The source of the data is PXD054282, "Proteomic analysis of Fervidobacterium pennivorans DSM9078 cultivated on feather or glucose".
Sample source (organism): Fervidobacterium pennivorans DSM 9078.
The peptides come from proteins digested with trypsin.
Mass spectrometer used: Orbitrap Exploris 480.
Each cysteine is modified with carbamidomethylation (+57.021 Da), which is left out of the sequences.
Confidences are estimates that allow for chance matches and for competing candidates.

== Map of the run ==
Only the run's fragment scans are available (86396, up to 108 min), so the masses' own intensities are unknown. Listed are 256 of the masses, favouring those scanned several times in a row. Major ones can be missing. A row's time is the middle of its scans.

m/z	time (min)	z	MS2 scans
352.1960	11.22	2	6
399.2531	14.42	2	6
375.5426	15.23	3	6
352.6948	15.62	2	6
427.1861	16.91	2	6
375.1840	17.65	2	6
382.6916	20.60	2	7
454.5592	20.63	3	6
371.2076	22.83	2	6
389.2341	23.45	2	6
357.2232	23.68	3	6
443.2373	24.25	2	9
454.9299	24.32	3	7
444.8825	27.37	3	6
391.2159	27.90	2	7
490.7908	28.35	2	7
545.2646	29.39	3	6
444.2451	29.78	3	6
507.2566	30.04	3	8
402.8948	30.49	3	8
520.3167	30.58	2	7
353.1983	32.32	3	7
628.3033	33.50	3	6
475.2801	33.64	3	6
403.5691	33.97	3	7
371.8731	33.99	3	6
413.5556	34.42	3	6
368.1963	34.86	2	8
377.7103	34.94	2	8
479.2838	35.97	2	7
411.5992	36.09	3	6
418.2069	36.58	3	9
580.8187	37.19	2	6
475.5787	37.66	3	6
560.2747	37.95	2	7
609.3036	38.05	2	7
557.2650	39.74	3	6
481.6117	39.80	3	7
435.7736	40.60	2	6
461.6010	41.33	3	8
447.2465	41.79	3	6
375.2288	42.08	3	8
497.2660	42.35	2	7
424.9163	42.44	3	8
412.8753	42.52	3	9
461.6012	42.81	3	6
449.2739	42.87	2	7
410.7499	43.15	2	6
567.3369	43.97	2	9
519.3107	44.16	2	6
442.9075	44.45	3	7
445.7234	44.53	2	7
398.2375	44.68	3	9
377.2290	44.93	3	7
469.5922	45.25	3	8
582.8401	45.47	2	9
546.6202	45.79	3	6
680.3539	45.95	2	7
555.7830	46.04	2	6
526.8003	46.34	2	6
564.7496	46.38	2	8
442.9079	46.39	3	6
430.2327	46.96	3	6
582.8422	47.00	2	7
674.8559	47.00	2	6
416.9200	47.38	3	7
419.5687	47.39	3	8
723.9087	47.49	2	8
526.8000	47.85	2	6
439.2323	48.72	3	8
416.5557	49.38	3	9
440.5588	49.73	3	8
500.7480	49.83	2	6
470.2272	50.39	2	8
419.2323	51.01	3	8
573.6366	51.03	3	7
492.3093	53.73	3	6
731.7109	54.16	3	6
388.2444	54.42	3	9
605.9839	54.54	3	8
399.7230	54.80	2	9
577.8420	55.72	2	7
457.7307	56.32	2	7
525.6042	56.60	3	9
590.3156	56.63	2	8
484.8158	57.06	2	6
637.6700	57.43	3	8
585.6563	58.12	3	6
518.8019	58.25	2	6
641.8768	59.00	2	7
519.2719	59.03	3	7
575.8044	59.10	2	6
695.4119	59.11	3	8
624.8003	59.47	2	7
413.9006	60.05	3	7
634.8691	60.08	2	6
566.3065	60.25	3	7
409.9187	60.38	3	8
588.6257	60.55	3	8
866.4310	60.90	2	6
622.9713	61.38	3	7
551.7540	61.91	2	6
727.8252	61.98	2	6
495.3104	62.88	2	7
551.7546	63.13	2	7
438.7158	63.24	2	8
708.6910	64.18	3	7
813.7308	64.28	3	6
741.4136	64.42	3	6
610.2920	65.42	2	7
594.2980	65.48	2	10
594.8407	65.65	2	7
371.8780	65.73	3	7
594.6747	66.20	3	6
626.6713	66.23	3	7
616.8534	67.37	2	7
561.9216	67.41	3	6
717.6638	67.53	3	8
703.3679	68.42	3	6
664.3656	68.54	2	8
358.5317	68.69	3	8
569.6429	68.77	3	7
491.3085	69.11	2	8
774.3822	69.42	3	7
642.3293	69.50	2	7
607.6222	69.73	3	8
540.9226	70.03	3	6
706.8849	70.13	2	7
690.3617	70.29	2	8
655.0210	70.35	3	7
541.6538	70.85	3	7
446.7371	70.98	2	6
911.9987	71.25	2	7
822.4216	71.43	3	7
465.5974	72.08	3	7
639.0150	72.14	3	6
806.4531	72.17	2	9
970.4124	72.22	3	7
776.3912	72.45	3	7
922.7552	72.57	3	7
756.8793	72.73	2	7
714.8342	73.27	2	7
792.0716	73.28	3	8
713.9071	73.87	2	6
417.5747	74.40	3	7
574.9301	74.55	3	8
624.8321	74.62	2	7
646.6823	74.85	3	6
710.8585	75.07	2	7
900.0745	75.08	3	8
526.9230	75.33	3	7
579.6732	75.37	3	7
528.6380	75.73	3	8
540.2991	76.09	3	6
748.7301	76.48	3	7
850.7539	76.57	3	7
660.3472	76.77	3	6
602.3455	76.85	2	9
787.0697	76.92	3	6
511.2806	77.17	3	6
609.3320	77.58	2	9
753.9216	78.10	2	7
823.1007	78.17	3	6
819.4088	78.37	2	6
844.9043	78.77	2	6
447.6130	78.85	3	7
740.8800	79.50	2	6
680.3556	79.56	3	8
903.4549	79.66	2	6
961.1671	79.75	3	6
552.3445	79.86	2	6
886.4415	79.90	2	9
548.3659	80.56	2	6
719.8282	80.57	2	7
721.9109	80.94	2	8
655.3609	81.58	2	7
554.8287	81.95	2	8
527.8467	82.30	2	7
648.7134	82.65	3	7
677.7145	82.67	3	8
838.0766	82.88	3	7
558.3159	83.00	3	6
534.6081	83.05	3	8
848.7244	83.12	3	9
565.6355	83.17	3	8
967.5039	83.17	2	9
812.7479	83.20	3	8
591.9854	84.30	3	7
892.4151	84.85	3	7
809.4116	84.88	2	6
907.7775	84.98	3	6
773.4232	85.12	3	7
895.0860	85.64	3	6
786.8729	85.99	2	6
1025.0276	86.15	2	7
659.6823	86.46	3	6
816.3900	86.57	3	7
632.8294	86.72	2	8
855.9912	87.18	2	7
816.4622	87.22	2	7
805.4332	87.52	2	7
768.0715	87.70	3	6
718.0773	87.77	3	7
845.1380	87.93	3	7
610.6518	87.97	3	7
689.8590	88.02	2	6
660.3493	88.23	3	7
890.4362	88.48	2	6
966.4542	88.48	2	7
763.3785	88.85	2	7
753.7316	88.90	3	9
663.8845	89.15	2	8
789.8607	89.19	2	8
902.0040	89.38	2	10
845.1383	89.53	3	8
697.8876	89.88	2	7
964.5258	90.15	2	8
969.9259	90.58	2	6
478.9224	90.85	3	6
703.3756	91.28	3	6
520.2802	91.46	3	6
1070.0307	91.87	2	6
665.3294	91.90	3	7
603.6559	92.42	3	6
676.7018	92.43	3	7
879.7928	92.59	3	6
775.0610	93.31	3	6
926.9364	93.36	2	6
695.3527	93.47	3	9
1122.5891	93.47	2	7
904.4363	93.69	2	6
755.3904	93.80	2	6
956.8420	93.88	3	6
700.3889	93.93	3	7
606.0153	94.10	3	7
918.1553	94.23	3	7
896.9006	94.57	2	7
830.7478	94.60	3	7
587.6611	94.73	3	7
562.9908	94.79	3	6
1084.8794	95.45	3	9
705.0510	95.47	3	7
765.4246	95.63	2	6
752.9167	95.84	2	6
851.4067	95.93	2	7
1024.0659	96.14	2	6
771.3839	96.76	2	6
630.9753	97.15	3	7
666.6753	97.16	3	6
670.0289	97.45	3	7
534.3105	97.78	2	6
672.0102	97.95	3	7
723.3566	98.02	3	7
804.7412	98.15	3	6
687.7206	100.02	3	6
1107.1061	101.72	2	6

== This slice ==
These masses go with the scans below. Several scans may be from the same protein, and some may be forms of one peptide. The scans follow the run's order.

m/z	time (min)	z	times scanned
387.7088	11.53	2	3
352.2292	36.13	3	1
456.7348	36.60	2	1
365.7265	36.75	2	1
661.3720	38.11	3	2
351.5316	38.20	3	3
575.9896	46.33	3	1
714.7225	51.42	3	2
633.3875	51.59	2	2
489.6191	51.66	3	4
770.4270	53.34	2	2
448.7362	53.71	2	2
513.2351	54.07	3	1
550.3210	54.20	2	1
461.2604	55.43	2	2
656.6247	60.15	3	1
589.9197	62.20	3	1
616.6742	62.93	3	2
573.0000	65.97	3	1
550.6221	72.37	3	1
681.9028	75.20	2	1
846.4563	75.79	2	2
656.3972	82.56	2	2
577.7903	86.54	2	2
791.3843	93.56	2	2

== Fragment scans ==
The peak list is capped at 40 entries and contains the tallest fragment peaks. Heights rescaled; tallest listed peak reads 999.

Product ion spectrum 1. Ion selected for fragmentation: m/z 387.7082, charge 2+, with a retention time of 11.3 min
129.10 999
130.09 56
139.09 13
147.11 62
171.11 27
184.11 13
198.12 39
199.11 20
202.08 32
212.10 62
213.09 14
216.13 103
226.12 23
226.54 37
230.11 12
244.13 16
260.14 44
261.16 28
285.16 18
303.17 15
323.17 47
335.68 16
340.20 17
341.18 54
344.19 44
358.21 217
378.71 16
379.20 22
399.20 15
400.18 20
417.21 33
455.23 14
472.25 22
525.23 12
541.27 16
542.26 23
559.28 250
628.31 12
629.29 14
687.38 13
Match: SKSNPNK [very strong]
Fragment annotation:
| m/z | ion |
|---|---|
| 129.10 | y(1)-H2O |
| 130.09 | y(1)-NH3 |
| 147.11 | y(1) |
| 184.11 | int(NP-CO) |
| 198.12 | b(2)-H2O |
| 199.11 | b(2)-NH3 |
| 202.08 | int(SN) |
| 212.10 | int(NP) |
| 216.13 | b(2) |
| 244.13 | y(2)-NH3 |
| 261.16 | y(2) |
| 285.16 | b(3)-H2O |
| 303.17 | b(3) |
| 335.68 | y(6)-NH3 2+ |
| 340.20 | y(3)-H2O |
| 341.18 | y(3)-NH3 |
| 344.19 | y(6) 2+ |
| 358.21 | y(3) |
| 378.71 | precursor-H2O 2+ |
| 399.20 | b(4)-H2O |
| 400.18 | b(4)-NH3 |
| 417.21 | b(4) |
| 455.23 | y(4)-NH3 |
| 472.25 | y(4) |
| 541.27 | y(5)-H2O |
| 542.26 | y(5)-NH3 |
| 559.28 | y(5) |
| 628.31 | b(6) |
| 687.38 | y(6) |

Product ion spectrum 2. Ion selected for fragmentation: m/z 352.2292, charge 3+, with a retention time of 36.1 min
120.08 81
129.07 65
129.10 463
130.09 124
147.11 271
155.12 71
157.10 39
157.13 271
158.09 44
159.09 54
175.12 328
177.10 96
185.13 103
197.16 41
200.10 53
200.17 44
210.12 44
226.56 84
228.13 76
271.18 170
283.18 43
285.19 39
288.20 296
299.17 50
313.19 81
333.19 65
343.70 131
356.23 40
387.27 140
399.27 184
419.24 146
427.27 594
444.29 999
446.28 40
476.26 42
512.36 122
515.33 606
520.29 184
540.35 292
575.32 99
Match: KVAGALAGVIR [very strong]
Fragment annotation:
| m/z | ion |
|---|---|
| 129.07 | int(AG) |
| 129.10 | int(GV-CO) |
| 157.10 | int(GV) |
| 157.13 | int(AL-CO) |
| 158.09 | y(1)-NH3 |
| 175.12 | y(1) |
| 185.13 | int(AL) |
| 200.10 | int(AGA) |
| 200.17 | a(2) |
| 228.13 | int(VAG) |
| 271.18 | y(2)-NH3 |
| 288.20 | y(2) |
| 299.17 | int(VAGA) |
| 313.19 | int(AGAL) |
| 356.23 | b(4) |
| 387.27 | y(3) |
| 399.27 | a(5) |
| 427.27 | b(5) |
| 444.29 | y(4) |
| 512.36 | a(6) |
| 515.33 | y(5) |
| 540.35 | b(6) |

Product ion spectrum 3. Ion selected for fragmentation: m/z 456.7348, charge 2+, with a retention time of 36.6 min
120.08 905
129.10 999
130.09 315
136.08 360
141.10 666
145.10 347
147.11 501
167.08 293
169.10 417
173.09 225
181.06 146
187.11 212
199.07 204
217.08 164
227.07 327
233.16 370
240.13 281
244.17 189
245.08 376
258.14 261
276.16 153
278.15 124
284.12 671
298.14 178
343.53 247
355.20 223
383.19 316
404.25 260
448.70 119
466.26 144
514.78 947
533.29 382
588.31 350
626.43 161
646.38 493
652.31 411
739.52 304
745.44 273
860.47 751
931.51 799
Match: FLGVSM(ox)SR [strong]
Fragment annotation:
| m/z | ion |
|---|---|
| 120.08 | imm(F) |
| 233.16 | a(2) |
| 383.19 | y(7) 2+ |
| 588.31 | y(6)-CH4SO |
| 652.31 | y(6) |

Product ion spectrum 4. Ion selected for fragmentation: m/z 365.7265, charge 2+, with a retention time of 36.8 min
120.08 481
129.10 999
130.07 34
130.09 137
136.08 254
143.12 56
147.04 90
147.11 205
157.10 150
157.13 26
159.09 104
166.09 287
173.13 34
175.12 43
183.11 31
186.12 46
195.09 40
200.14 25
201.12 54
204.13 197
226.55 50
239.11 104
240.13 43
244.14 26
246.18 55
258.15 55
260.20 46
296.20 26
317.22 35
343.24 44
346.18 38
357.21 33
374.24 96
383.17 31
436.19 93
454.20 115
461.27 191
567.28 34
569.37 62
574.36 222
Match: GVLSGIGK [very strong]
Fragment annotation:
| m/z | ion |
|---|---|
| 129.10 | a(2) |
| 130.09 | y(1)-NH3 |
| 147.11 | y(1) |
| 157.10 | b(2) |
| 173.13 | int(LS-CO) |
| 183.11 | int(LS-H2O) |
| 186.12 | y(2)-H2O |
| 201.12 | int(LS) |
| 204.13 | y(2) |
| 240.13 | int(LSG-H2O) |
| 258.15 | int(LSG) |
| 317.22 | y(3) |
| 357.21 | b(4) |
| 374.24 | y(4) |
| 461.27 | y(5) |
| 574.36 | y(6) |

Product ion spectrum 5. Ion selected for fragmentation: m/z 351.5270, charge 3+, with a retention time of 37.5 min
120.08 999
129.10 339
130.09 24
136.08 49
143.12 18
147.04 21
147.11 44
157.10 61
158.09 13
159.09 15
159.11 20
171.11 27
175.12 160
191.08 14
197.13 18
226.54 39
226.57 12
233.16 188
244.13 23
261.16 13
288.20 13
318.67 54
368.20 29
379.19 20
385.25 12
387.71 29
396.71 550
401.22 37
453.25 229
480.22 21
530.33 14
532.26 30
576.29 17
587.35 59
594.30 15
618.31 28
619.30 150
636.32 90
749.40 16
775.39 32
Match: FLGVSMSRR [very strong]
Fragment annotation:
| m/z | ion |
|---|---|
| 120.08 | imm(F) |
| 129.10 | int(GV-CO) |
| 143.12 | int(LG-CO) |
| 157.10 | int(GV) |
| 158.09 | y(1)-NH3 |
| 171.11 | int(LG) |
| 175.12 | y(1) |
| 233.16 | a(2) |
| 244.13 | int(GVS) |
| 261.16 | b(2) |
| 318.67 | y(5) 2+ |
| 368.20 | y(6) 2+ |
| 387.71 | y(7)-H2O 2+ |
| 396.71 | y(7) 2+ |
| 401.22 | y(3)-NH3 |
| 453.25 | y(8) 2+ |
| 532.26 | y(4)-NH3 |
| 618.31 | y(5)-H2O |
| 619.30 | y(5)-NH3 |
| 636.32 | y(5) |
| 775.39 | y(7)-NH3 |

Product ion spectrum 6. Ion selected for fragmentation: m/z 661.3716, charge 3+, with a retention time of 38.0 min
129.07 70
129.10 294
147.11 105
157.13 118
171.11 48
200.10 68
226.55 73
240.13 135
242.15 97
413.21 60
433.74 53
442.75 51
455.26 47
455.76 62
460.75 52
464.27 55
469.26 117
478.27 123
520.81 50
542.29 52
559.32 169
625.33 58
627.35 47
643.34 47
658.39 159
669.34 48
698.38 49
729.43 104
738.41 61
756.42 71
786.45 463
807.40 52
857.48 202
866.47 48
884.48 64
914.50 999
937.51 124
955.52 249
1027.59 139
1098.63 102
Match: EKGKAEIQAIGAGAVNQAVK [very strong]
Fragment annotation:
| m/z | ion |
|---|---|
| 129.07 | int(GA) |
| 129.10 | y(1)-H2O |
| 147.11 | y(1) |
| 171.11 | int(IG) |
| 200.10 | int(QA) |
| 240.13 | b(2)-H2O |
| 242.15 | int(IQ) |
| 413.21 | int(AVNQ) |
| 433.74 | b(8)-H2O 2+ |
| 442.75 | b(8) 2+ |
| 469.26 | b(9)-H2O 2+ |
| 478.27 | b(9) 2+ |
| 542.29 | y(5)-NH3 |
| 559.32 | y(5) |
| 625.33 | b(6)-H2O |
| 627.35 | b(13) 2+ |
| 643.34 | b(6) |
| 658.39 | y(6) |
| 729.43 | y(7) |
| 738.41 | b(7)-H2O |
| 756.42 | b(7) |
| 786.45 | y(8) |
| 857.48 | y(9) |
| 866.47 | b(8)-H2O |
| 884.48 | b(8) |
| 914.50 | y(10) |
| 937.51 | b(9)-H2O |
| 955.52 | b(9) |
| 1027.59 | y(11) |
| 1098.63 | y(12) |

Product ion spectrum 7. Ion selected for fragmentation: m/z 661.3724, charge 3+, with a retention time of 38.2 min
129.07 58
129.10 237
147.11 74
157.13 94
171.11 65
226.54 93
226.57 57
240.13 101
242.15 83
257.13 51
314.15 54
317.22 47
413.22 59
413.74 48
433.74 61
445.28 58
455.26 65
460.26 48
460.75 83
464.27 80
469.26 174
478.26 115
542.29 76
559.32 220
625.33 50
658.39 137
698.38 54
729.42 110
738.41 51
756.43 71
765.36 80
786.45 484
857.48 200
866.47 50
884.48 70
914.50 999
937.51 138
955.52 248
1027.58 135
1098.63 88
The same precursor as scan 6 and at about the same time. The peaks in common include that scan's y(5), y(6), y(7), y(8), y(9), y(10), y(11) and y(12).
Match: EKGKAEIQAIGAGAVNQAVK [very strong]
Fragment annotation:
| m/z | ion |
|---|---|
| 129.07 | int(GA) |
| 129.10 | y(1)-H2O |
| 147.11 | y(1) |
| 171.11 | int(IG) |
| 240.13 | b(2)-H2O |
| 242.15 | int(IQ) |
| 257.13 | int(GAGA) |
| 314.15 | int(NQA) |
| 317.22 | y(3) |
| 413.22 | int(AVNQ) |
| 433.74 | b(8)-H2O 2+ |
| 445.28 | y(4) |
| 469.26 | b(9)-H2O 2+ |
| 478.26 | b(9) 2+ |
| 542.29 | y(5)-NH3 |
| 559.32 | y(5) |
| 625.33 | b(6)-H2O |
| 658.39 | y(6) |
| 729.42 | y(7) |
| 738.41 | b(7)-H2O |
| 756.43 | b(7) |
| 786.45 | y(8) |
| 857.48 | y(9) |
| 866.47 | b(8)-H2O |
| 884.48 | b(8) |
| 914.50 | y(10) |
| 937.51 | b(9)-H2O |
| 955.52 | b(9) |
| 1027.58 | y(11) |
| 1098.63 | y(12) |

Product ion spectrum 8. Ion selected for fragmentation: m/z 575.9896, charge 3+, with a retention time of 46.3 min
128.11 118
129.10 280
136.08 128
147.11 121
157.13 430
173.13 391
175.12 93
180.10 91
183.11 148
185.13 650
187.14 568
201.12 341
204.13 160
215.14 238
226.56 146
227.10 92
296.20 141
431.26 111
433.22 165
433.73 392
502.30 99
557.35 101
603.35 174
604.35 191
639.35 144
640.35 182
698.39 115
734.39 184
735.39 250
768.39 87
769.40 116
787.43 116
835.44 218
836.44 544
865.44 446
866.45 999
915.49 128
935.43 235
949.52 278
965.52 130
Match: GKAEIQAIGAGAVN(deam)QAVK [very weak]; GKAEIQAIGAGAVNQ(deam)AVK [very weak]
Fragment annotation for the first candidate:
| m/z | ion |
|---|---|
| 129.10 | y(1)-H2O |
| 147.11 | y(1) |
| 698.39 | b(7) |
| 787.43 | y(8) |
| 915.49 | y(10) |

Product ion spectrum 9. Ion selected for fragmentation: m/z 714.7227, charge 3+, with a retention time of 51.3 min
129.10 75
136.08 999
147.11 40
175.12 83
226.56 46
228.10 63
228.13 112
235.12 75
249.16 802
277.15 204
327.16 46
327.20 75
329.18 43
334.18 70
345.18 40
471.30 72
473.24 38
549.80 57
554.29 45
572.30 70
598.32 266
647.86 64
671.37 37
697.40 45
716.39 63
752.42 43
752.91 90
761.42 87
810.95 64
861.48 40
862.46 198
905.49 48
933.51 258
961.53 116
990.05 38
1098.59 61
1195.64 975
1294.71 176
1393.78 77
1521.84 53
Match: YLGSTVQVVPHVTSEIKER [very strong]
Fragment annotation:
| m/z | ion |
|---|---|
| 136.08 | imm(Y) |
| 175.12 | y(1) |
| 228.13 | int(VQ) |
| 235.12 | int(PH) |
| 249.16 | a(2) |
| 277.15 | b(2) |
| 327.20 | int(VQV) |
| 329.18 | y(5)-NH3 2+ |
| 334.18 | b(3) |
| 345.18 | int(GSTV) |
| 549.80 | y(9) 2+ |
| 598.32 | y(10) 2+ |
| 647.86 | y(11) 2+ |
| 697.40 | y(12) 2+ |
| 752.42 | y(13)-H2O 2+ |
| 752.91 | y(13)-NH3 2+ |
| 761.42 | y(6) |
| 810.95 | y(14) 2+ |
| 861.48 | y(15) 2+ |
| 862.46 | y(7) |
| 933.51 | y(17) 2+ |
| 961.53 | y(8) |
| 990.05 | y(18) 2+ |
| 1098.59 | y(9) |
| 1195.64 | y(10) |
| 1294.71 | y(11) |
| 1393.78 | y(12) |
| 1521.84 | y(13) |

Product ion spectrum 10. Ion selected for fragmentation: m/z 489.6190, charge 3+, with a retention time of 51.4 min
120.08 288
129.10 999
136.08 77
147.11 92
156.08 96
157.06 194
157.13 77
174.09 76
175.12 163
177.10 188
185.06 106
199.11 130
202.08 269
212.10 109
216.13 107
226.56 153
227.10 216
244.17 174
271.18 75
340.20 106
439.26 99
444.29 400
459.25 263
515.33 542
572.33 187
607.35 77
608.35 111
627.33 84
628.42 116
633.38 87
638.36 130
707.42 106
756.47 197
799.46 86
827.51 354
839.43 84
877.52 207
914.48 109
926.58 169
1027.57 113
Compared with scan 2, the neutral mass is about 412.17 Da heavier. Recurring here: scan 2's y(1), y(4) and y(5). Moved by the same mass: scan 2's b(5) to 839.43 (b(9) here).
Match: SNPNKVAGALAGVIR [very strong]
Fragment annotation:
| m/z | ion |
|---|---|
| 174.09 | a(2) |
| 175.12 | y(1) |
| 185.06 | b(2)-NH3 |
| 202.08 | b(2) |
| 271.18 | y(2)-NH3 |
| 340.20 | int(PNK) |
| 439.26 | int(PNKV) |
| 444.29 | y(4) |
| 515.33 | y(5) |
| 628.42 | y(6) |
| 633.38 | y(13) 2+ |
| 756.47 | y(8) |
| 827.51 | y(9) |
| 839.43 | b(9) |
| 926.58 | y(10) |

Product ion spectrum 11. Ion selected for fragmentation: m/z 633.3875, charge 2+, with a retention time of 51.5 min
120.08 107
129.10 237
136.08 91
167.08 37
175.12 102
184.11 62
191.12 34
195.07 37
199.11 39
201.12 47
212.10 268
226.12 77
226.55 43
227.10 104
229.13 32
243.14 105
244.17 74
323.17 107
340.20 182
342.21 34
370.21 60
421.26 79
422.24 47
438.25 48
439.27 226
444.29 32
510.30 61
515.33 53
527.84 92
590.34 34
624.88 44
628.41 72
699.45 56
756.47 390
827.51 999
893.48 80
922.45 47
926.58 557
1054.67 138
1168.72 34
Compared with scan 10, the neutral mass is about 201.07 Da lighter. The peaks in common include scan 10's y(1), y(4), y(5), y(6), y(8), y(9) and y(10).
Match: PNKVAGALAGVIR [very strong]
Fragment annotation:
| m/z | ion |
|---|---|
| 175.12 | y(1) |
| 184.11 | a(2) |
| 195.07 | b(2)-NH3 |
| 212.10 | b(2) |
| 243.14 | int(NK) |
| 323.17 | b(3)-NH3 |
| 340.20 | b(3) |
| 342.21 | int(NKV) |
| 421.26 | b(4)-H2O |
| 422.24 | b(4)-NH3 |
| 439.27 | b(4) |
| 444.29 | y(4) |
| 510.30 | b(5) |
| 515.33 | y(5) |
| 527.84 | y(11) 2+ |
| 624.88 | precursor-NH3 2+ |
| 628.41 | y(6) |
| 699.45 | y(7) |
| 756.47 | y(8) |
| 827.51 | y(9) |
| 926.58 | y(10) |
| 1054.67 | y(11) |
| 1168.72 | y(12) |

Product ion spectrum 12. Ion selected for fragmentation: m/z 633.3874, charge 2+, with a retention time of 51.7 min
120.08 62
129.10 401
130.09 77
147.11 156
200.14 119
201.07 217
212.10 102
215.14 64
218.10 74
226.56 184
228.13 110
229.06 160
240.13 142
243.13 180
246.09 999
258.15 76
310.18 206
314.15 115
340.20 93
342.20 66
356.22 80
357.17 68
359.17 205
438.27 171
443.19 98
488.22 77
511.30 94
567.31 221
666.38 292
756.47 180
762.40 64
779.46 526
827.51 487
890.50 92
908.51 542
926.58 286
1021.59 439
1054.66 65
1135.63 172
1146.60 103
Same precursor as scan 11 and at about the same time. The peaks in common include scan 11's b(2), b(3), y(8), y(9), y(10) and y(11).
Match: PNKVAGALAGVIR [strong]
Fragment annotation:
| m/z | ion |
|---|---|
| 212.10 | b(2) |
| 340.20 | b(3) |
| 756.47 | y(8) |
| 827.51 | y(9) |
| 926.58 | y(10) |
| 1054.66 | y(11) |

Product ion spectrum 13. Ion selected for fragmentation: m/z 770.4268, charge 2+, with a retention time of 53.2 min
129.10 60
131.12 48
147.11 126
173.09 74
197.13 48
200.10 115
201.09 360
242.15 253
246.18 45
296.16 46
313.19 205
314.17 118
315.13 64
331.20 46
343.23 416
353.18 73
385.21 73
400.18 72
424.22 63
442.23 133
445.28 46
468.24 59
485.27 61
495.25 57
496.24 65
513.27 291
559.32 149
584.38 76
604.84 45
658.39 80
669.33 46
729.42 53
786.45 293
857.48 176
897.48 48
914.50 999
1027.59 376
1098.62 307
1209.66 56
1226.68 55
Compared with scan 6, the neutral mass is about 442.25 Da lighter. Recurring here: scan 6's y(5), y(6), y(7), y(8), y(9), y(10), y(11) and y(12). Moved by the same mass: that scan's b(6) to 201.09 (b(2) here), b(7) to 314.17 (b(3) here), b(8) to 442.23 (b(4) here), b(9) to 513.27 (b(5) here).
Match: AEIQAIGAGAVNQAVK [very strong]
Fragment annotation:
| m/z | ion |
|---|---|
| 129.10 | y(1)-H2O |
| 147.11 | y(1) |
| 173.09 | a(2) |
| 200.10 | int(QA) |
| 201.09 | b(2) |
| 242.15 | int(IQ) |
| 246.18 | y(2) |
| 296.16 | b(3)-H2O |
| 313.19 | int(IQA) |
| 314.17 | b(3) |
| 385.21 | y(8)-NH3 2+ |
| 424.22 | b(4)-H2O |
| 442.23 | b(4) |
| 445.28 | y(4) |
| 485.27 | a(5) |
| 495.25 | b(5)-H2O |
| 496.24 | b(5)-NH3 |
| 513.27 | b(5) |
| 559.32 | y(5) |
| 658.39 | y(6) |
| 729.42 | y(7) |
| 786.45 | y(8) |
| 857.48 | y(9) |
| 897.48 | y(10)-NH3 |
| 914.50 | y(10) |
| 1027.59 | y(11) |
| 1098.62 | y(12) |
| 1209.66 | y(13)-NH3 |
| 1226.68 | y(13) |

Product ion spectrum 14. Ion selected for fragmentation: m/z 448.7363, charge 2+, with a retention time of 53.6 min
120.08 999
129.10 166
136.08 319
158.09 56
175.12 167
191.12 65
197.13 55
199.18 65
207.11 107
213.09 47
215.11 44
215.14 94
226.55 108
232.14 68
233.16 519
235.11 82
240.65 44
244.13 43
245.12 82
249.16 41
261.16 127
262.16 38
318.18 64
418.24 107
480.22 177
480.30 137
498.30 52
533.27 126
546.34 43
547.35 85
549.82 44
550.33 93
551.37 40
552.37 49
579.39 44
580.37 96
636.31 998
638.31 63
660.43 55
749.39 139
Compared with scan 5, the neutral mass is about 156.10 Da lighter. The peaks in common include scan 5's b(2) and y(1). Shifted by that mass: scan 5's y(5) to 480.22 (y(4) here).
Match: FLGVSMSR [very strong]
Fragment annotation:
| m/z | ion |
|---|---|
| 120.08 | imm(F) |
| 158.09 | y(1)-NH3 |
| 175.12 | y(1) |
| 233.16 | a(2) |
| 244.13 | int(GVS) |
| 245.12 | y(2)-NH3 |
| 261.16 | b(2) |
| 318.18 | b(3) |
| 480.22 | y(4) |
| 636.31 | y(6) |
| 749.39 | y(7) |

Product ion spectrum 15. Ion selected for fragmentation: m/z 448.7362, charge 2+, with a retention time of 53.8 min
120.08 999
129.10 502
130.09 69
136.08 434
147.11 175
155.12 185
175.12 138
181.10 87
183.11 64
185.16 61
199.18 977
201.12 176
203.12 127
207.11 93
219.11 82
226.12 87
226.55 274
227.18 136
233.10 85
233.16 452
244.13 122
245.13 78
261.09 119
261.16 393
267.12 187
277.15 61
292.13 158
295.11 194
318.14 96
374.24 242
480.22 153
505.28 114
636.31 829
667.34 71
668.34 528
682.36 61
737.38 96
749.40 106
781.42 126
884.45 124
The same precursor as scan 14 and at about the same time. Recurring here: that scan's b(2), y(1), y(4), y(6) and y(7).
Match: FLGVSMSR [strong]
Fragment annotation:
| m/z | ion |
|---|---|
| 120.08 | imm(F) |
| 175.12 | y(1) |
| 226.12 | int(GVS-H2O) |
| 233.16 | a(2) |
| 244.13 | int(GVS) |
| 245.13 | y(2)-NH3 |
| 261.16 | b(2) |
| 480.22 | y(4) |
| 636.31 | y(6) |
| 749.40 | y(7) |

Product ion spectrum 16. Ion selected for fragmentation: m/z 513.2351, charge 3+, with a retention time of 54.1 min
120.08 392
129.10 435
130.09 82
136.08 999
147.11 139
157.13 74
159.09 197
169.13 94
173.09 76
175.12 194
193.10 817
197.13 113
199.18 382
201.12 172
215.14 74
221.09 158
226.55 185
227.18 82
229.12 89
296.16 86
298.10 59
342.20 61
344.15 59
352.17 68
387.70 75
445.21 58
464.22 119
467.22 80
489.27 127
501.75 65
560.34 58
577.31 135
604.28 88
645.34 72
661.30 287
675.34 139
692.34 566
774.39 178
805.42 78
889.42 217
Match: GYEADLDLGHYER [very strong]
Fragment annotation:
| m/z | ion |
|---|---|
| 136.08 | imm(Y) |
| 175.12 | y(1) |
| 193.10 | a(2) |
| 201.12 | int(DL-CO) |
| 221.09 | b(2) |
| 229.12 | int(DL) |
| 342.20 | int(LDL) |
| 344.15 | int(DLD) |
| 387.70 | y(6) 2+ |
| 445.21 | y(7) 2+ |
| 467.22 | y(3) |
| 501.75 | y(8) 2+ |
| 604.28 | y(4) |
| 661.30 | y(5) |
| 774.39 | y(6) |
| 889.42 | y(7) |

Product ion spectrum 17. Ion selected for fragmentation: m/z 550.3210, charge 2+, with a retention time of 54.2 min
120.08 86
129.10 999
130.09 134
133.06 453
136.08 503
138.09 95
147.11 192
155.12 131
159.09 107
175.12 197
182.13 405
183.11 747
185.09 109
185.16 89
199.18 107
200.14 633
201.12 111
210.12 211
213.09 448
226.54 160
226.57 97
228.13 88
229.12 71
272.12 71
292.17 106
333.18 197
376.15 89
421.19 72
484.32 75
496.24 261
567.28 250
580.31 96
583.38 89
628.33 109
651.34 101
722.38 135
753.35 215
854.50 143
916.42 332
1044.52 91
Match: LLKEVGVDIN [moderate]
Fragment annotation:
| m/z | ion |
|---|---|
| 133.06 | y(1) |
| 199.18 | a(2) |
| 228.13 | y(2)-H2O |
| 229.12 | y(2)-NH3 |
| 484.32 | b(4) |
| 583.38 | b(5) |
| 854.50 | b(8) |

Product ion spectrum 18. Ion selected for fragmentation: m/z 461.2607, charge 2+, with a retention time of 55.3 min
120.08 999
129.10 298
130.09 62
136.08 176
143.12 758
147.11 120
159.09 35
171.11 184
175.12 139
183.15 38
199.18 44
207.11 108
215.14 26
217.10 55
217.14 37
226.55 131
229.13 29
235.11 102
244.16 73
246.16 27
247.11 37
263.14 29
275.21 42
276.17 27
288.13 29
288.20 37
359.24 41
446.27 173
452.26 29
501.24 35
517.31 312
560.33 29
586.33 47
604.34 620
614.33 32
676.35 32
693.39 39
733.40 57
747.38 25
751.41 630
Match: GIFSASLAR [very strong]
Fragment annotation:
| m/z | ion |
|---|---|
| 120.08 | imm(F) |
| 143.12 | a(2) |
| 171.11 | b(2) |
| 175.12 | y(1) |
| 207.11 | int(FS-CO) |
| 217.10 | int(FS-H2O) |
| 229.13 | y(2)-NH3 |
| 235.11 | int(FS) |
| 246.16 | y(2) |
| 359.24 | y(3) |
| 446.27 | y(4) |
| 452.26 | precursor-H2O 2+ |
| 517.31 | y(5) |
| 586.33 | y(6)-H2O |
| 604.34 | y(6) |
| 733.40 | y(7)-H2O |
| 751.41 | y(7) |

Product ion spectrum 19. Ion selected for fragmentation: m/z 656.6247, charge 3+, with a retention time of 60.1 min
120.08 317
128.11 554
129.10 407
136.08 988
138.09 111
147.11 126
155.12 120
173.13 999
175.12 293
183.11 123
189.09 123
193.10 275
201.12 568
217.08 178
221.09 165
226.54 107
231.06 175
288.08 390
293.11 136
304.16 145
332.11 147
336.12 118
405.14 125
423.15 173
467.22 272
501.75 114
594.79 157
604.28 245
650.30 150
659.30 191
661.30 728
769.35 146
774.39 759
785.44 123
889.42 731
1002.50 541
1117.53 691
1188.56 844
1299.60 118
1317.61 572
Compared with scan 16, the neutral mass is about 430.17 Da heavier. Recurring here: scan 16's y(1), y(3), y(4), y(5), y(6), y(7) and y(8) 2+.
Match: VTDDGYEADLDLGHYER [very strong]
Fragment annotation:
| m/z | ion |
|---|---|
| 136.08 | imm(Y) |
| 173.13 | a(2) |
| 175.12 | y(1) |
| 183.11 | b(2)-H2O |
| 189.09 | int(TD-CO) |
| 193.10 | int(GY-CO) |
| 201.12 | b(2) |
| 217.08 | int(TD) |
| 221.09 | int(GY) |
| 231.06 | int(DD) |
| 288.08 | int(DDG) |
| 293.11 | int(YE) |
| 304.16 | y(2) |
| 332.11 | int(TDD) |
| 336.12 | int(DGY) |
| 467.22 | y(3) |
| 501.75 | y(8) 2+ |
| 594.79 | y(10) 2+ |
| 604.28 | y(4) |
| 650.30 | y(11)-H2O 2+ |
| 659.30 | y(11) 2+ |
| 661.30 | y(5) |
| 769.35 | y(13) 2+ |
| 774.39 | y(6) |
| 889.42 | y(7) |
| 1002.50 | y(8) |
| 1117.53 | y(9) |
| 1188.56 | y(10) |
| 1299.60 | y(11)-H2O |
| 1317.61 | y(11) |

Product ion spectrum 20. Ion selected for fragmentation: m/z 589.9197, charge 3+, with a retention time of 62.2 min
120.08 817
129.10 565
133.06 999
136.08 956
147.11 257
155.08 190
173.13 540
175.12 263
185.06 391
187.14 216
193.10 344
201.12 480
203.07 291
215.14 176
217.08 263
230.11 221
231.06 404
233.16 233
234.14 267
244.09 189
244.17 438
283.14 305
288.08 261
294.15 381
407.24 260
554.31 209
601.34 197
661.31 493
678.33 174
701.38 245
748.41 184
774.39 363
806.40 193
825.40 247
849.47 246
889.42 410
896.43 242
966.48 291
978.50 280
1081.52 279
Against scan 19, the neutral mass is about 200.11 Da lighter. The peaks in common include scan 19's y(1), y(5), y(6) and y(7).
Match: DDGYEADLDLGHYER [strong]
Fragment annotation:
| m/z | ion |
|---|---|
| 136.08 | imm(Y) |
| 175.12 | y(1) |
| 203.07 | a(2) |
| 231.06 | b(2) |
| 288.08 | b(3) |
| 661.31 | y(5) |
| 774.39 | y(6) |
| 889.42 | y(7) |

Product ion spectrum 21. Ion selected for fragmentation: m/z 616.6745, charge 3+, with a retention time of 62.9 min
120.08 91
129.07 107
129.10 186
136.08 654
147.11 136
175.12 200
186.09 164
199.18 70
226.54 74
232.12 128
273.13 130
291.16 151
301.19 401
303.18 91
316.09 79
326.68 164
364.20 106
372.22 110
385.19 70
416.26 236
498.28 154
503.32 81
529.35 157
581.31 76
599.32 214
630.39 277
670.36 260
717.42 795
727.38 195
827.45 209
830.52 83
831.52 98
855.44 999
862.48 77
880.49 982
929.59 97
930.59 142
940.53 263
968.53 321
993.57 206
Match: RNNITAGQIYSTIIQR [very strong]
Fragment annotation:
| m/z | ion |
|---|---|
| 129.07 | int(AG) |
| 136.08 | imm(Y) |
| 175.12 | y(1) |
| 186.09 | int(GQ) |
| 291.16 | b(5)-H2O 2+ |
| 303.18 | y(2) |
| 326.68 | b(6)-H2O 2+ |
| 364.20 | b(7) 2+ |
| 385.19 | b(3) |
| 416.26 | y(3) |
| 498.28 | b(4) |
| 529.35 | y(4) |
| 581.31 | b(5)-H2O |
| 630.39 | y(5) |
| 670.36 | b(6) |
| 717.42 | y(6) |
| 727.38 | b(7) |
| 827.45 | a(8) |
| 855.44 | b(8) |
| 862.48 | y(7)-H2O |
| 880.49 | y(7) |
| 940.53 | a(9) |
| 968.53 | b(9) |
| 993.57 | y(8) |

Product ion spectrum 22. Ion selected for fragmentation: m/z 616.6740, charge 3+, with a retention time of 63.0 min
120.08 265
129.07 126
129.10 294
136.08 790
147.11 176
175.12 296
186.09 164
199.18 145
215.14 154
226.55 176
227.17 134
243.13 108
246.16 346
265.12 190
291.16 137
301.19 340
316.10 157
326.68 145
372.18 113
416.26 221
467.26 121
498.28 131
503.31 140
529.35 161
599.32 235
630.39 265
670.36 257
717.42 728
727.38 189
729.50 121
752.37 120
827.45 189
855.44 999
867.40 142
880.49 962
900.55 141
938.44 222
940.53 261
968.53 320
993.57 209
The same precursor as scan 21 and at about the same time. The peaks in common include scan 21's b(9), y(1), y(3), y(4), y(5), y(6), y(7) and y(8).
Match: RNNITAGQIYSTIIQR [very strong]
Fragment annotation:
| m/z | ion |
|---|---|
| 129.07 | int(AG) |
| 136.08 | imm(Y) |
| 175.12 | y(1) |
| 186.09 | int(GQ) |
| 199.18 | int(II-CO) |
| 215.14 | int(IT) |
| 227.17 | int(II) |
| 291.16 | b(5)-H2O 2+ |
| 326.68 | b(6)-H2O 2+ |
| 416.26 | y(3) |
| 498.28 | b(4) |
| 529.35 | y(4) |
| 599.32 | b(5) |
| 630.39 | y(5) |
| 670.36 | b(6) |
| 717.42 | y(6) |
| 727.38 | b(7) |
| 827.45 | a(8) |
| 855.44 | b(8) |
| 880.49 | y(7) |
| 940.53 | a(9) |
| 968.53 | b(9) |
| 993.57 | y(8) |

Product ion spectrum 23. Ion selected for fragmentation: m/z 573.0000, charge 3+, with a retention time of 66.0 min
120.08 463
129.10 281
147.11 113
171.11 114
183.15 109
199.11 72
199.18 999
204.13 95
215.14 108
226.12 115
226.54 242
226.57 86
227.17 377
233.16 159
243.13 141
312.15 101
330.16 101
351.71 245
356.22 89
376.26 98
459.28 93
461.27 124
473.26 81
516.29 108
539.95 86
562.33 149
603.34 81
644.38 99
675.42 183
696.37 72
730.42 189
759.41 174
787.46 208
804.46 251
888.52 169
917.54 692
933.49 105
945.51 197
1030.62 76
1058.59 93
Compared with scan 4, the neutral mass is about 986.54 Da heavier. Shared peaks include that scan's y(1), y(2) and y(5).
Match: PEKYIVVTGGVLSGIGK [strong]
Fragment annotation:
| m/z | ion |
|---|---|
| 129.10 | y(1)-H2O |
| 147.11 | y(1) |
| 199.11 | a(2) |
| 204.13 | y(2) |
| 461.27 | y(5) |
| 787.46 | y(9) |
| 888.52 | y(10) |

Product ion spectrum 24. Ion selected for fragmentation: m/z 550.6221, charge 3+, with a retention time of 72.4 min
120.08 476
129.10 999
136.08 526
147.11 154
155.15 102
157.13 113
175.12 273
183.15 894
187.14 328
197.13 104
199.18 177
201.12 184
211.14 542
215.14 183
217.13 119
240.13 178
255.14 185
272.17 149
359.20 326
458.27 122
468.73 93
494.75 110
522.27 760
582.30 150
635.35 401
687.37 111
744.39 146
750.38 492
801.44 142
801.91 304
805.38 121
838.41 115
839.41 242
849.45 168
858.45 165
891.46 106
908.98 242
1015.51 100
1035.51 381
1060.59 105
Match: no confident match

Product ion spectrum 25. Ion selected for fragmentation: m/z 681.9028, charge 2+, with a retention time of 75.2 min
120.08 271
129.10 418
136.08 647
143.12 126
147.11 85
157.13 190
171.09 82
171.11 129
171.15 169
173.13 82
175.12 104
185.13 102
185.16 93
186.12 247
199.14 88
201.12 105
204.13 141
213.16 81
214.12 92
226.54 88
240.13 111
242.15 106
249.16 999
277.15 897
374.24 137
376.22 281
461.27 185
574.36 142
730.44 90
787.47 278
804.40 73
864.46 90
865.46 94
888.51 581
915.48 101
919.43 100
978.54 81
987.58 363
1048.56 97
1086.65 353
Relative to scan 23, this peptide measures about 354.19 Da lighter. Recurring here: scan 23's y(1), y(2), y(5), y(9) and y(10).
Match: YIVVTGGVLSGIGK [very strong]
Fragment annotation:
| m/z | ion |
|---|---|
| 129.10 | y(1)-H2O |
| 136.08 | imm(Y) |
| 143.12 | int(GI-CO) |
| 147.11 | y(1) |
| 171.11 | int(GI) |
| 171.15 | int(VV-CO) |
| 173.13 | int(VT-CO) |
| 185.16 | int(IV-CO) |
| 186.12 | y(2)-H2O |
| 199.14 | int(VV) |
| 201.12 | int(VT) |
| 204.13 | y(2) |
| 213.16 | int(IV) |
| 214.12 | int(GGV) |
| 249.16 | a(2) |
| 277.15 | b(2) |
| 374.24 | y(4) |
| 376.22 | b(3) |
| 461.27 | y(5) |
| 574.36 | y(6) |
| 730.44 | y(8) |
| 787.47 | y(9) |
| 888.51 | y(10) |
| 987.58 | y(11) |
| 1086.65 | y(12) |

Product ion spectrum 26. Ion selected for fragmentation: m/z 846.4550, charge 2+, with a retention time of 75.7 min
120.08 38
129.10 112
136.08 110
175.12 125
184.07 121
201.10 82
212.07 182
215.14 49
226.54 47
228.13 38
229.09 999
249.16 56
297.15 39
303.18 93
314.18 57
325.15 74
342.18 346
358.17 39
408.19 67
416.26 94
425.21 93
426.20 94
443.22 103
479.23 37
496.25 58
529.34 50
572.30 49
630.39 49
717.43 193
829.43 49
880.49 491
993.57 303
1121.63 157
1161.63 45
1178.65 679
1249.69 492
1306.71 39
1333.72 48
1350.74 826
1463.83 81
Against scan 22, the neutral mass is about 156.10 Da lighter. Recurring here: that scan's y(1), y(3), y(4), y(5), y(6), y(7) and y(8). Shifted by that mass: that scan's b(4) to 342.18 (b(3) here), b(5) to 443.22 (b(4) here).
Match: NNITAGQIYSTIIQR [very strong]
Fragment annotation:
| m/z | ion |
|---|---|
| 136.08 | imm(Y) |
| 175.12 | y(1) |
| 201.10 | a(2) |
| 212.07 | b(2)-NH3 |
| 215.14 | int(IT) |
| 228.13 | int(NI) |
| 229.09 | b(2) |
| 303.18 | y(2) |
| 314.18 | a(3) |
| 325.15 | b(3)-NH3 |
| 342.18 | b(3) |
| 358.17 | int(TAGQ) |
| 416.26 | y(3) |
| 425.21 | b(4)-H2O |
| 426.20 | b(4)-NH3 |
| 443.22 | b(4) |
| 496.25 | b(5)-H2O |
| 529.34 | y(4) |
| 630.39 | y(5) |
| 717.43 | y(6) |
| 880.49 | y(7) |
| 993.57 | y(8) |
| 1121.63 | y(9) |
| 1161.63 | y(10)-NH3 |
| 1178.65 | y(10) |
| 1249.69 | y(11) |
| 1350.74 | y(12) |
| 1463.83 | y(13) |

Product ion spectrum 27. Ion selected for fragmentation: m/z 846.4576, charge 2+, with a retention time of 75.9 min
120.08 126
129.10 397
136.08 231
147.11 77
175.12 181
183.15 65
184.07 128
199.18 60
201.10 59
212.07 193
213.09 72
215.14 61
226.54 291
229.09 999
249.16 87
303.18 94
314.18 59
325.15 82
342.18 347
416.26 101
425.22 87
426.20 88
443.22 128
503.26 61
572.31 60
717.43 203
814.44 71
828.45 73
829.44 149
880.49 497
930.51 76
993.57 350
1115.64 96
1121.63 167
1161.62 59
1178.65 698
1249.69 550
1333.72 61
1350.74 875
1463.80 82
The same precursor as scan 26 and at about the same time. Recurring here: that scan's y(3), y(6), y(7), y(8), y(9), y(10), y(11) and y(12).
Match: NNITAGQIYSTIIQR [very strong]
Fragment annotation:
| m/z | ion |
|---|---|
| 136.08 | imm(Y) |
| 175.12 | y(1) |
| 201.10 | a(2) |
| 212.07 | b(2)-NH3 |
| 215.14 | int(IT) |
| 229.09 | b(2) |
| 303.18 | y(2) |
| 314.18 | a(3) |
| 325.15 | b(3)-NH3 |
| 342.18 | b(3) |
| 416.26 | y(3) |
| 425.22 | b(4)-H2O |
| 426.20 | b(4)-NH3 |
| 443.22 | b(4) |
| 717.43 | y(6) |
| 880.49 | y(7) |
| 993.57 | y(8) |
| 1121.63 | y(9) |
| 1161.62 | y(10)-NH3 |
| 1178.65 | y(10) |
| 1249.69 | y(11) |
| 1333.72 | y(12)-NH3 |
| 1350.74 | y(12) |

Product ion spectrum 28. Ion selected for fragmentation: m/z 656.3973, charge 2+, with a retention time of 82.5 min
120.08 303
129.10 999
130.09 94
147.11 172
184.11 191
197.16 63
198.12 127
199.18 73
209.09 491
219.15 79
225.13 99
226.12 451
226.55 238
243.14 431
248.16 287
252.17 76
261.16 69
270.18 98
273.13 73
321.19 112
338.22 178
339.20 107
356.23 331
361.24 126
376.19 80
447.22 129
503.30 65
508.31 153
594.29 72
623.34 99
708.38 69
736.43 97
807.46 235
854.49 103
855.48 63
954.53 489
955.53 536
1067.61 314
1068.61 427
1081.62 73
Match: LLKEVGVDINVL [weak]
Fragment annotation:
| m/z | ion |
|---|---|
| 199.18 | a(2) |
| 854.49 | b(8) |
| 1067.61 | y(10)-H2O |
| 1068.61 | y(10)-NH3 |
| 1081.62 | b(10) |

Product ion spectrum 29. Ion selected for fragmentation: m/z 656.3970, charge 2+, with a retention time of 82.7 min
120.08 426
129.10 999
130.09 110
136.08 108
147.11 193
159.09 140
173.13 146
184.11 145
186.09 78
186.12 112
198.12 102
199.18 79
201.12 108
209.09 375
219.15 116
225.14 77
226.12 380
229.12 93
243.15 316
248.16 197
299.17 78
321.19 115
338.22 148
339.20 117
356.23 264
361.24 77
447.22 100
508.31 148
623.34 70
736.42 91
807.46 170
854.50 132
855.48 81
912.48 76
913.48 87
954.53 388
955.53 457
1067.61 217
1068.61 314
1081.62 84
Match: LLKEVGVDINVL [weak]
Fragment annotation:
| m/z | ion |
|---|---|
| 199.18 | a(2) |
| 854.50 | b(8) |
| 1067.61 | y(10)-H2O |
| 1068.61 | y(10)-NH3 |
| 1081.62 | b(10) |

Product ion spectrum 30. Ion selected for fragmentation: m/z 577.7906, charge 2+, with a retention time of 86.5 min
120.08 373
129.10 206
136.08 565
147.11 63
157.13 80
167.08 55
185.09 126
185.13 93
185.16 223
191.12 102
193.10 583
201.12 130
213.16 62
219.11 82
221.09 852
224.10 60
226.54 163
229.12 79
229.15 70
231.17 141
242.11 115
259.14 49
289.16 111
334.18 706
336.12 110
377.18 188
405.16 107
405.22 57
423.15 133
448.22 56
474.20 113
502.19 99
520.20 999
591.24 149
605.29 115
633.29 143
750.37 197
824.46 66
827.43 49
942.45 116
Match: GYLAPSGYDLV [moderate]
Fragment annotation:
| m/z | ion |
|---|---|
| 136.08 | imm(Y) |
| 193.10 | a(2) |
| 213.16 | y(2)-H2O |
| 221.09 | b(2) |
| 224.10 | int(PSG-H2O) |
| 231.17 | y(2) |
| 242.11 | int(PSG) |
| 334.18 | b(3) |
| 336.12 | int(GYD) |
| 423.15 | int(SGYD) |
| 520.20 | int(PSGYD) |
| 633.29 | int(PSGYDL) |
| 750.37 | y(7) |

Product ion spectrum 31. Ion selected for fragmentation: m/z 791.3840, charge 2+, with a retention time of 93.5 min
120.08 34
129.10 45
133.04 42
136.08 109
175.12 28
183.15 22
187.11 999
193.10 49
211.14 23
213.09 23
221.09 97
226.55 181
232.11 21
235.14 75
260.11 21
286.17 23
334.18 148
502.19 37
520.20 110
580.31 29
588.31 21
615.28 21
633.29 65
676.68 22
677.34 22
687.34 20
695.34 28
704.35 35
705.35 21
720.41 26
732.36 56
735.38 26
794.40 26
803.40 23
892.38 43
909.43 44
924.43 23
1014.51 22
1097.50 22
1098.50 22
Match: GYLAPSGYDLVCVPA [weak]
Fragment annotation:
| m/z | ion |
|---|---|
| 133.04 | imm(C(cam)) |
| 136.08 | imm(Y) |
| 187.11 | y(2) |
| 193.10 | a(2) |
| 221.09 | b(2) |
| 232.11 | int(VC-CO) |
| 260.11 | int(VC) |
| 286.17 | y(3) |
| 334.18 | b(3) |
| 520.20 | int(PSGYD) |
| 633.29 | int(PSGYDL) |

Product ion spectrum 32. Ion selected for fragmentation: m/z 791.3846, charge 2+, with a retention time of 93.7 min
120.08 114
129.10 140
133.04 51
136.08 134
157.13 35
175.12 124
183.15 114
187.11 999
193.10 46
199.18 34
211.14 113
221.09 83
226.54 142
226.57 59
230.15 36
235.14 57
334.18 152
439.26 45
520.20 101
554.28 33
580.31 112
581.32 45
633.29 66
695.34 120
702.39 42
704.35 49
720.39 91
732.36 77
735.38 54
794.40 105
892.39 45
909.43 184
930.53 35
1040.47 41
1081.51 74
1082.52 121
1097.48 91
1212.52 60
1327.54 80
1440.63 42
Match: GYLAPSGYDLVCVPA [very weak]
Fragment annotation:
| m/z | ion |
|---|---|
| 133.04 | imm(C(cam)) |
| 136.08 | imm(Y) |
| 187.11 | y(2) |
| 193.10 | a(2) |
| 221.09 | b(2) |
| 334.18 | b(3) |
| 520.20 | int(PSGYD) |
| 633.29 | int(PSGYDL) |

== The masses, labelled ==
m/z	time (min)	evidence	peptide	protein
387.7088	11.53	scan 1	SKSNPNK	Stage V sporulation protein S (H9UCU4)
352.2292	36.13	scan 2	KVAGALAGVIR	Stage V sporulation protein S (H9UCU4)
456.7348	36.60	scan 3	FLGVSM(ox)SR	pyrG
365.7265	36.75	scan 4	GVLSGIGK	pyrG
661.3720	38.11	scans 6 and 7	EKGKAEIQAIGAGAVNQAVK	Stage V sporulation protein S (H9UCU4)
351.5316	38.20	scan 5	FLGVSMSRR	pyrG
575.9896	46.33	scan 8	GKAEIQAIGAGAVN(deam)QAVK (only a guess)	Stage V sporulation protein S (H9UCU4), if the peptide is right
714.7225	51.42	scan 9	YLGSTVQVVPHVTSEIKER	pyrG
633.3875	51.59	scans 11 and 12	PNKVAGALAGVIR	Stage V sporulation protein S (H9UCU4)
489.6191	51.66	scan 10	SNPNKVAGALAGVIR	Stage V sporulation protein S (H9UCU4)
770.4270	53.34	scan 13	AEIQAIGAGAVNQAVK	Stage V sporulation protein S (H9UCU4)
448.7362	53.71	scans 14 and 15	FLGVSMSR	pyrG
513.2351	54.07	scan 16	GYEADLDLGHYER	pyrG
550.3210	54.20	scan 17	LLKEVGVDIN (uncertain)	pyrG, if the peptide is right
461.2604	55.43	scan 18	GIFSASLAR	pyrG
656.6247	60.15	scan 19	VTDDGYEADLDLGHYER	pyrG
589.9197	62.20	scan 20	DDGYEADLDLGHYER	pyrG
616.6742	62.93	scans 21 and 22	RNNITAGQIYSTIIQR	pyrG
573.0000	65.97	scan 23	PEKYIVVTGGVLSGIGK	pyrG
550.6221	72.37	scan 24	unlabelled	-
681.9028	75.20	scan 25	YIVVTGGVLSGIGK	pyrG
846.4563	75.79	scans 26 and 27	NNITAGQIYSTIIQR	pyrG
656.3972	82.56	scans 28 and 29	LLKEVGVDINVL (uncertain)	pyrG, if the peptide is right
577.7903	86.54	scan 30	GYLAPSGYDLV (uncertain)	Stage V sporulation protein S (H9UCU4), if the peptide is right
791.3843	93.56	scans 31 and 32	GYLAPSGYDLVCVPA (only a guess)	Stage V sporulation protein S (H9UCU4), if the peptide is right

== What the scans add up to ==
- Scans 1, 2, 6, 7, 10, 11, 12 and 13: 6 peptides of Stage V sporulation protein S (Ferpe_1257, H9UCU4). These scans cover residues 8-44 of its 87 residues. Scans 8, 30, 31 and 32 may belong here too.
- Scans 3, 4, 5, 9, 14, 15, 16, 18, 19, 20, 21, 22, 23, 25, 26 and 27: 12 peptides of CTP synthase (pyrG, H9UB52). These scans cover residues 2-27, 62-102 and 108-126 of its 525 residues. Scans 17, 28 and 29 may belong here too.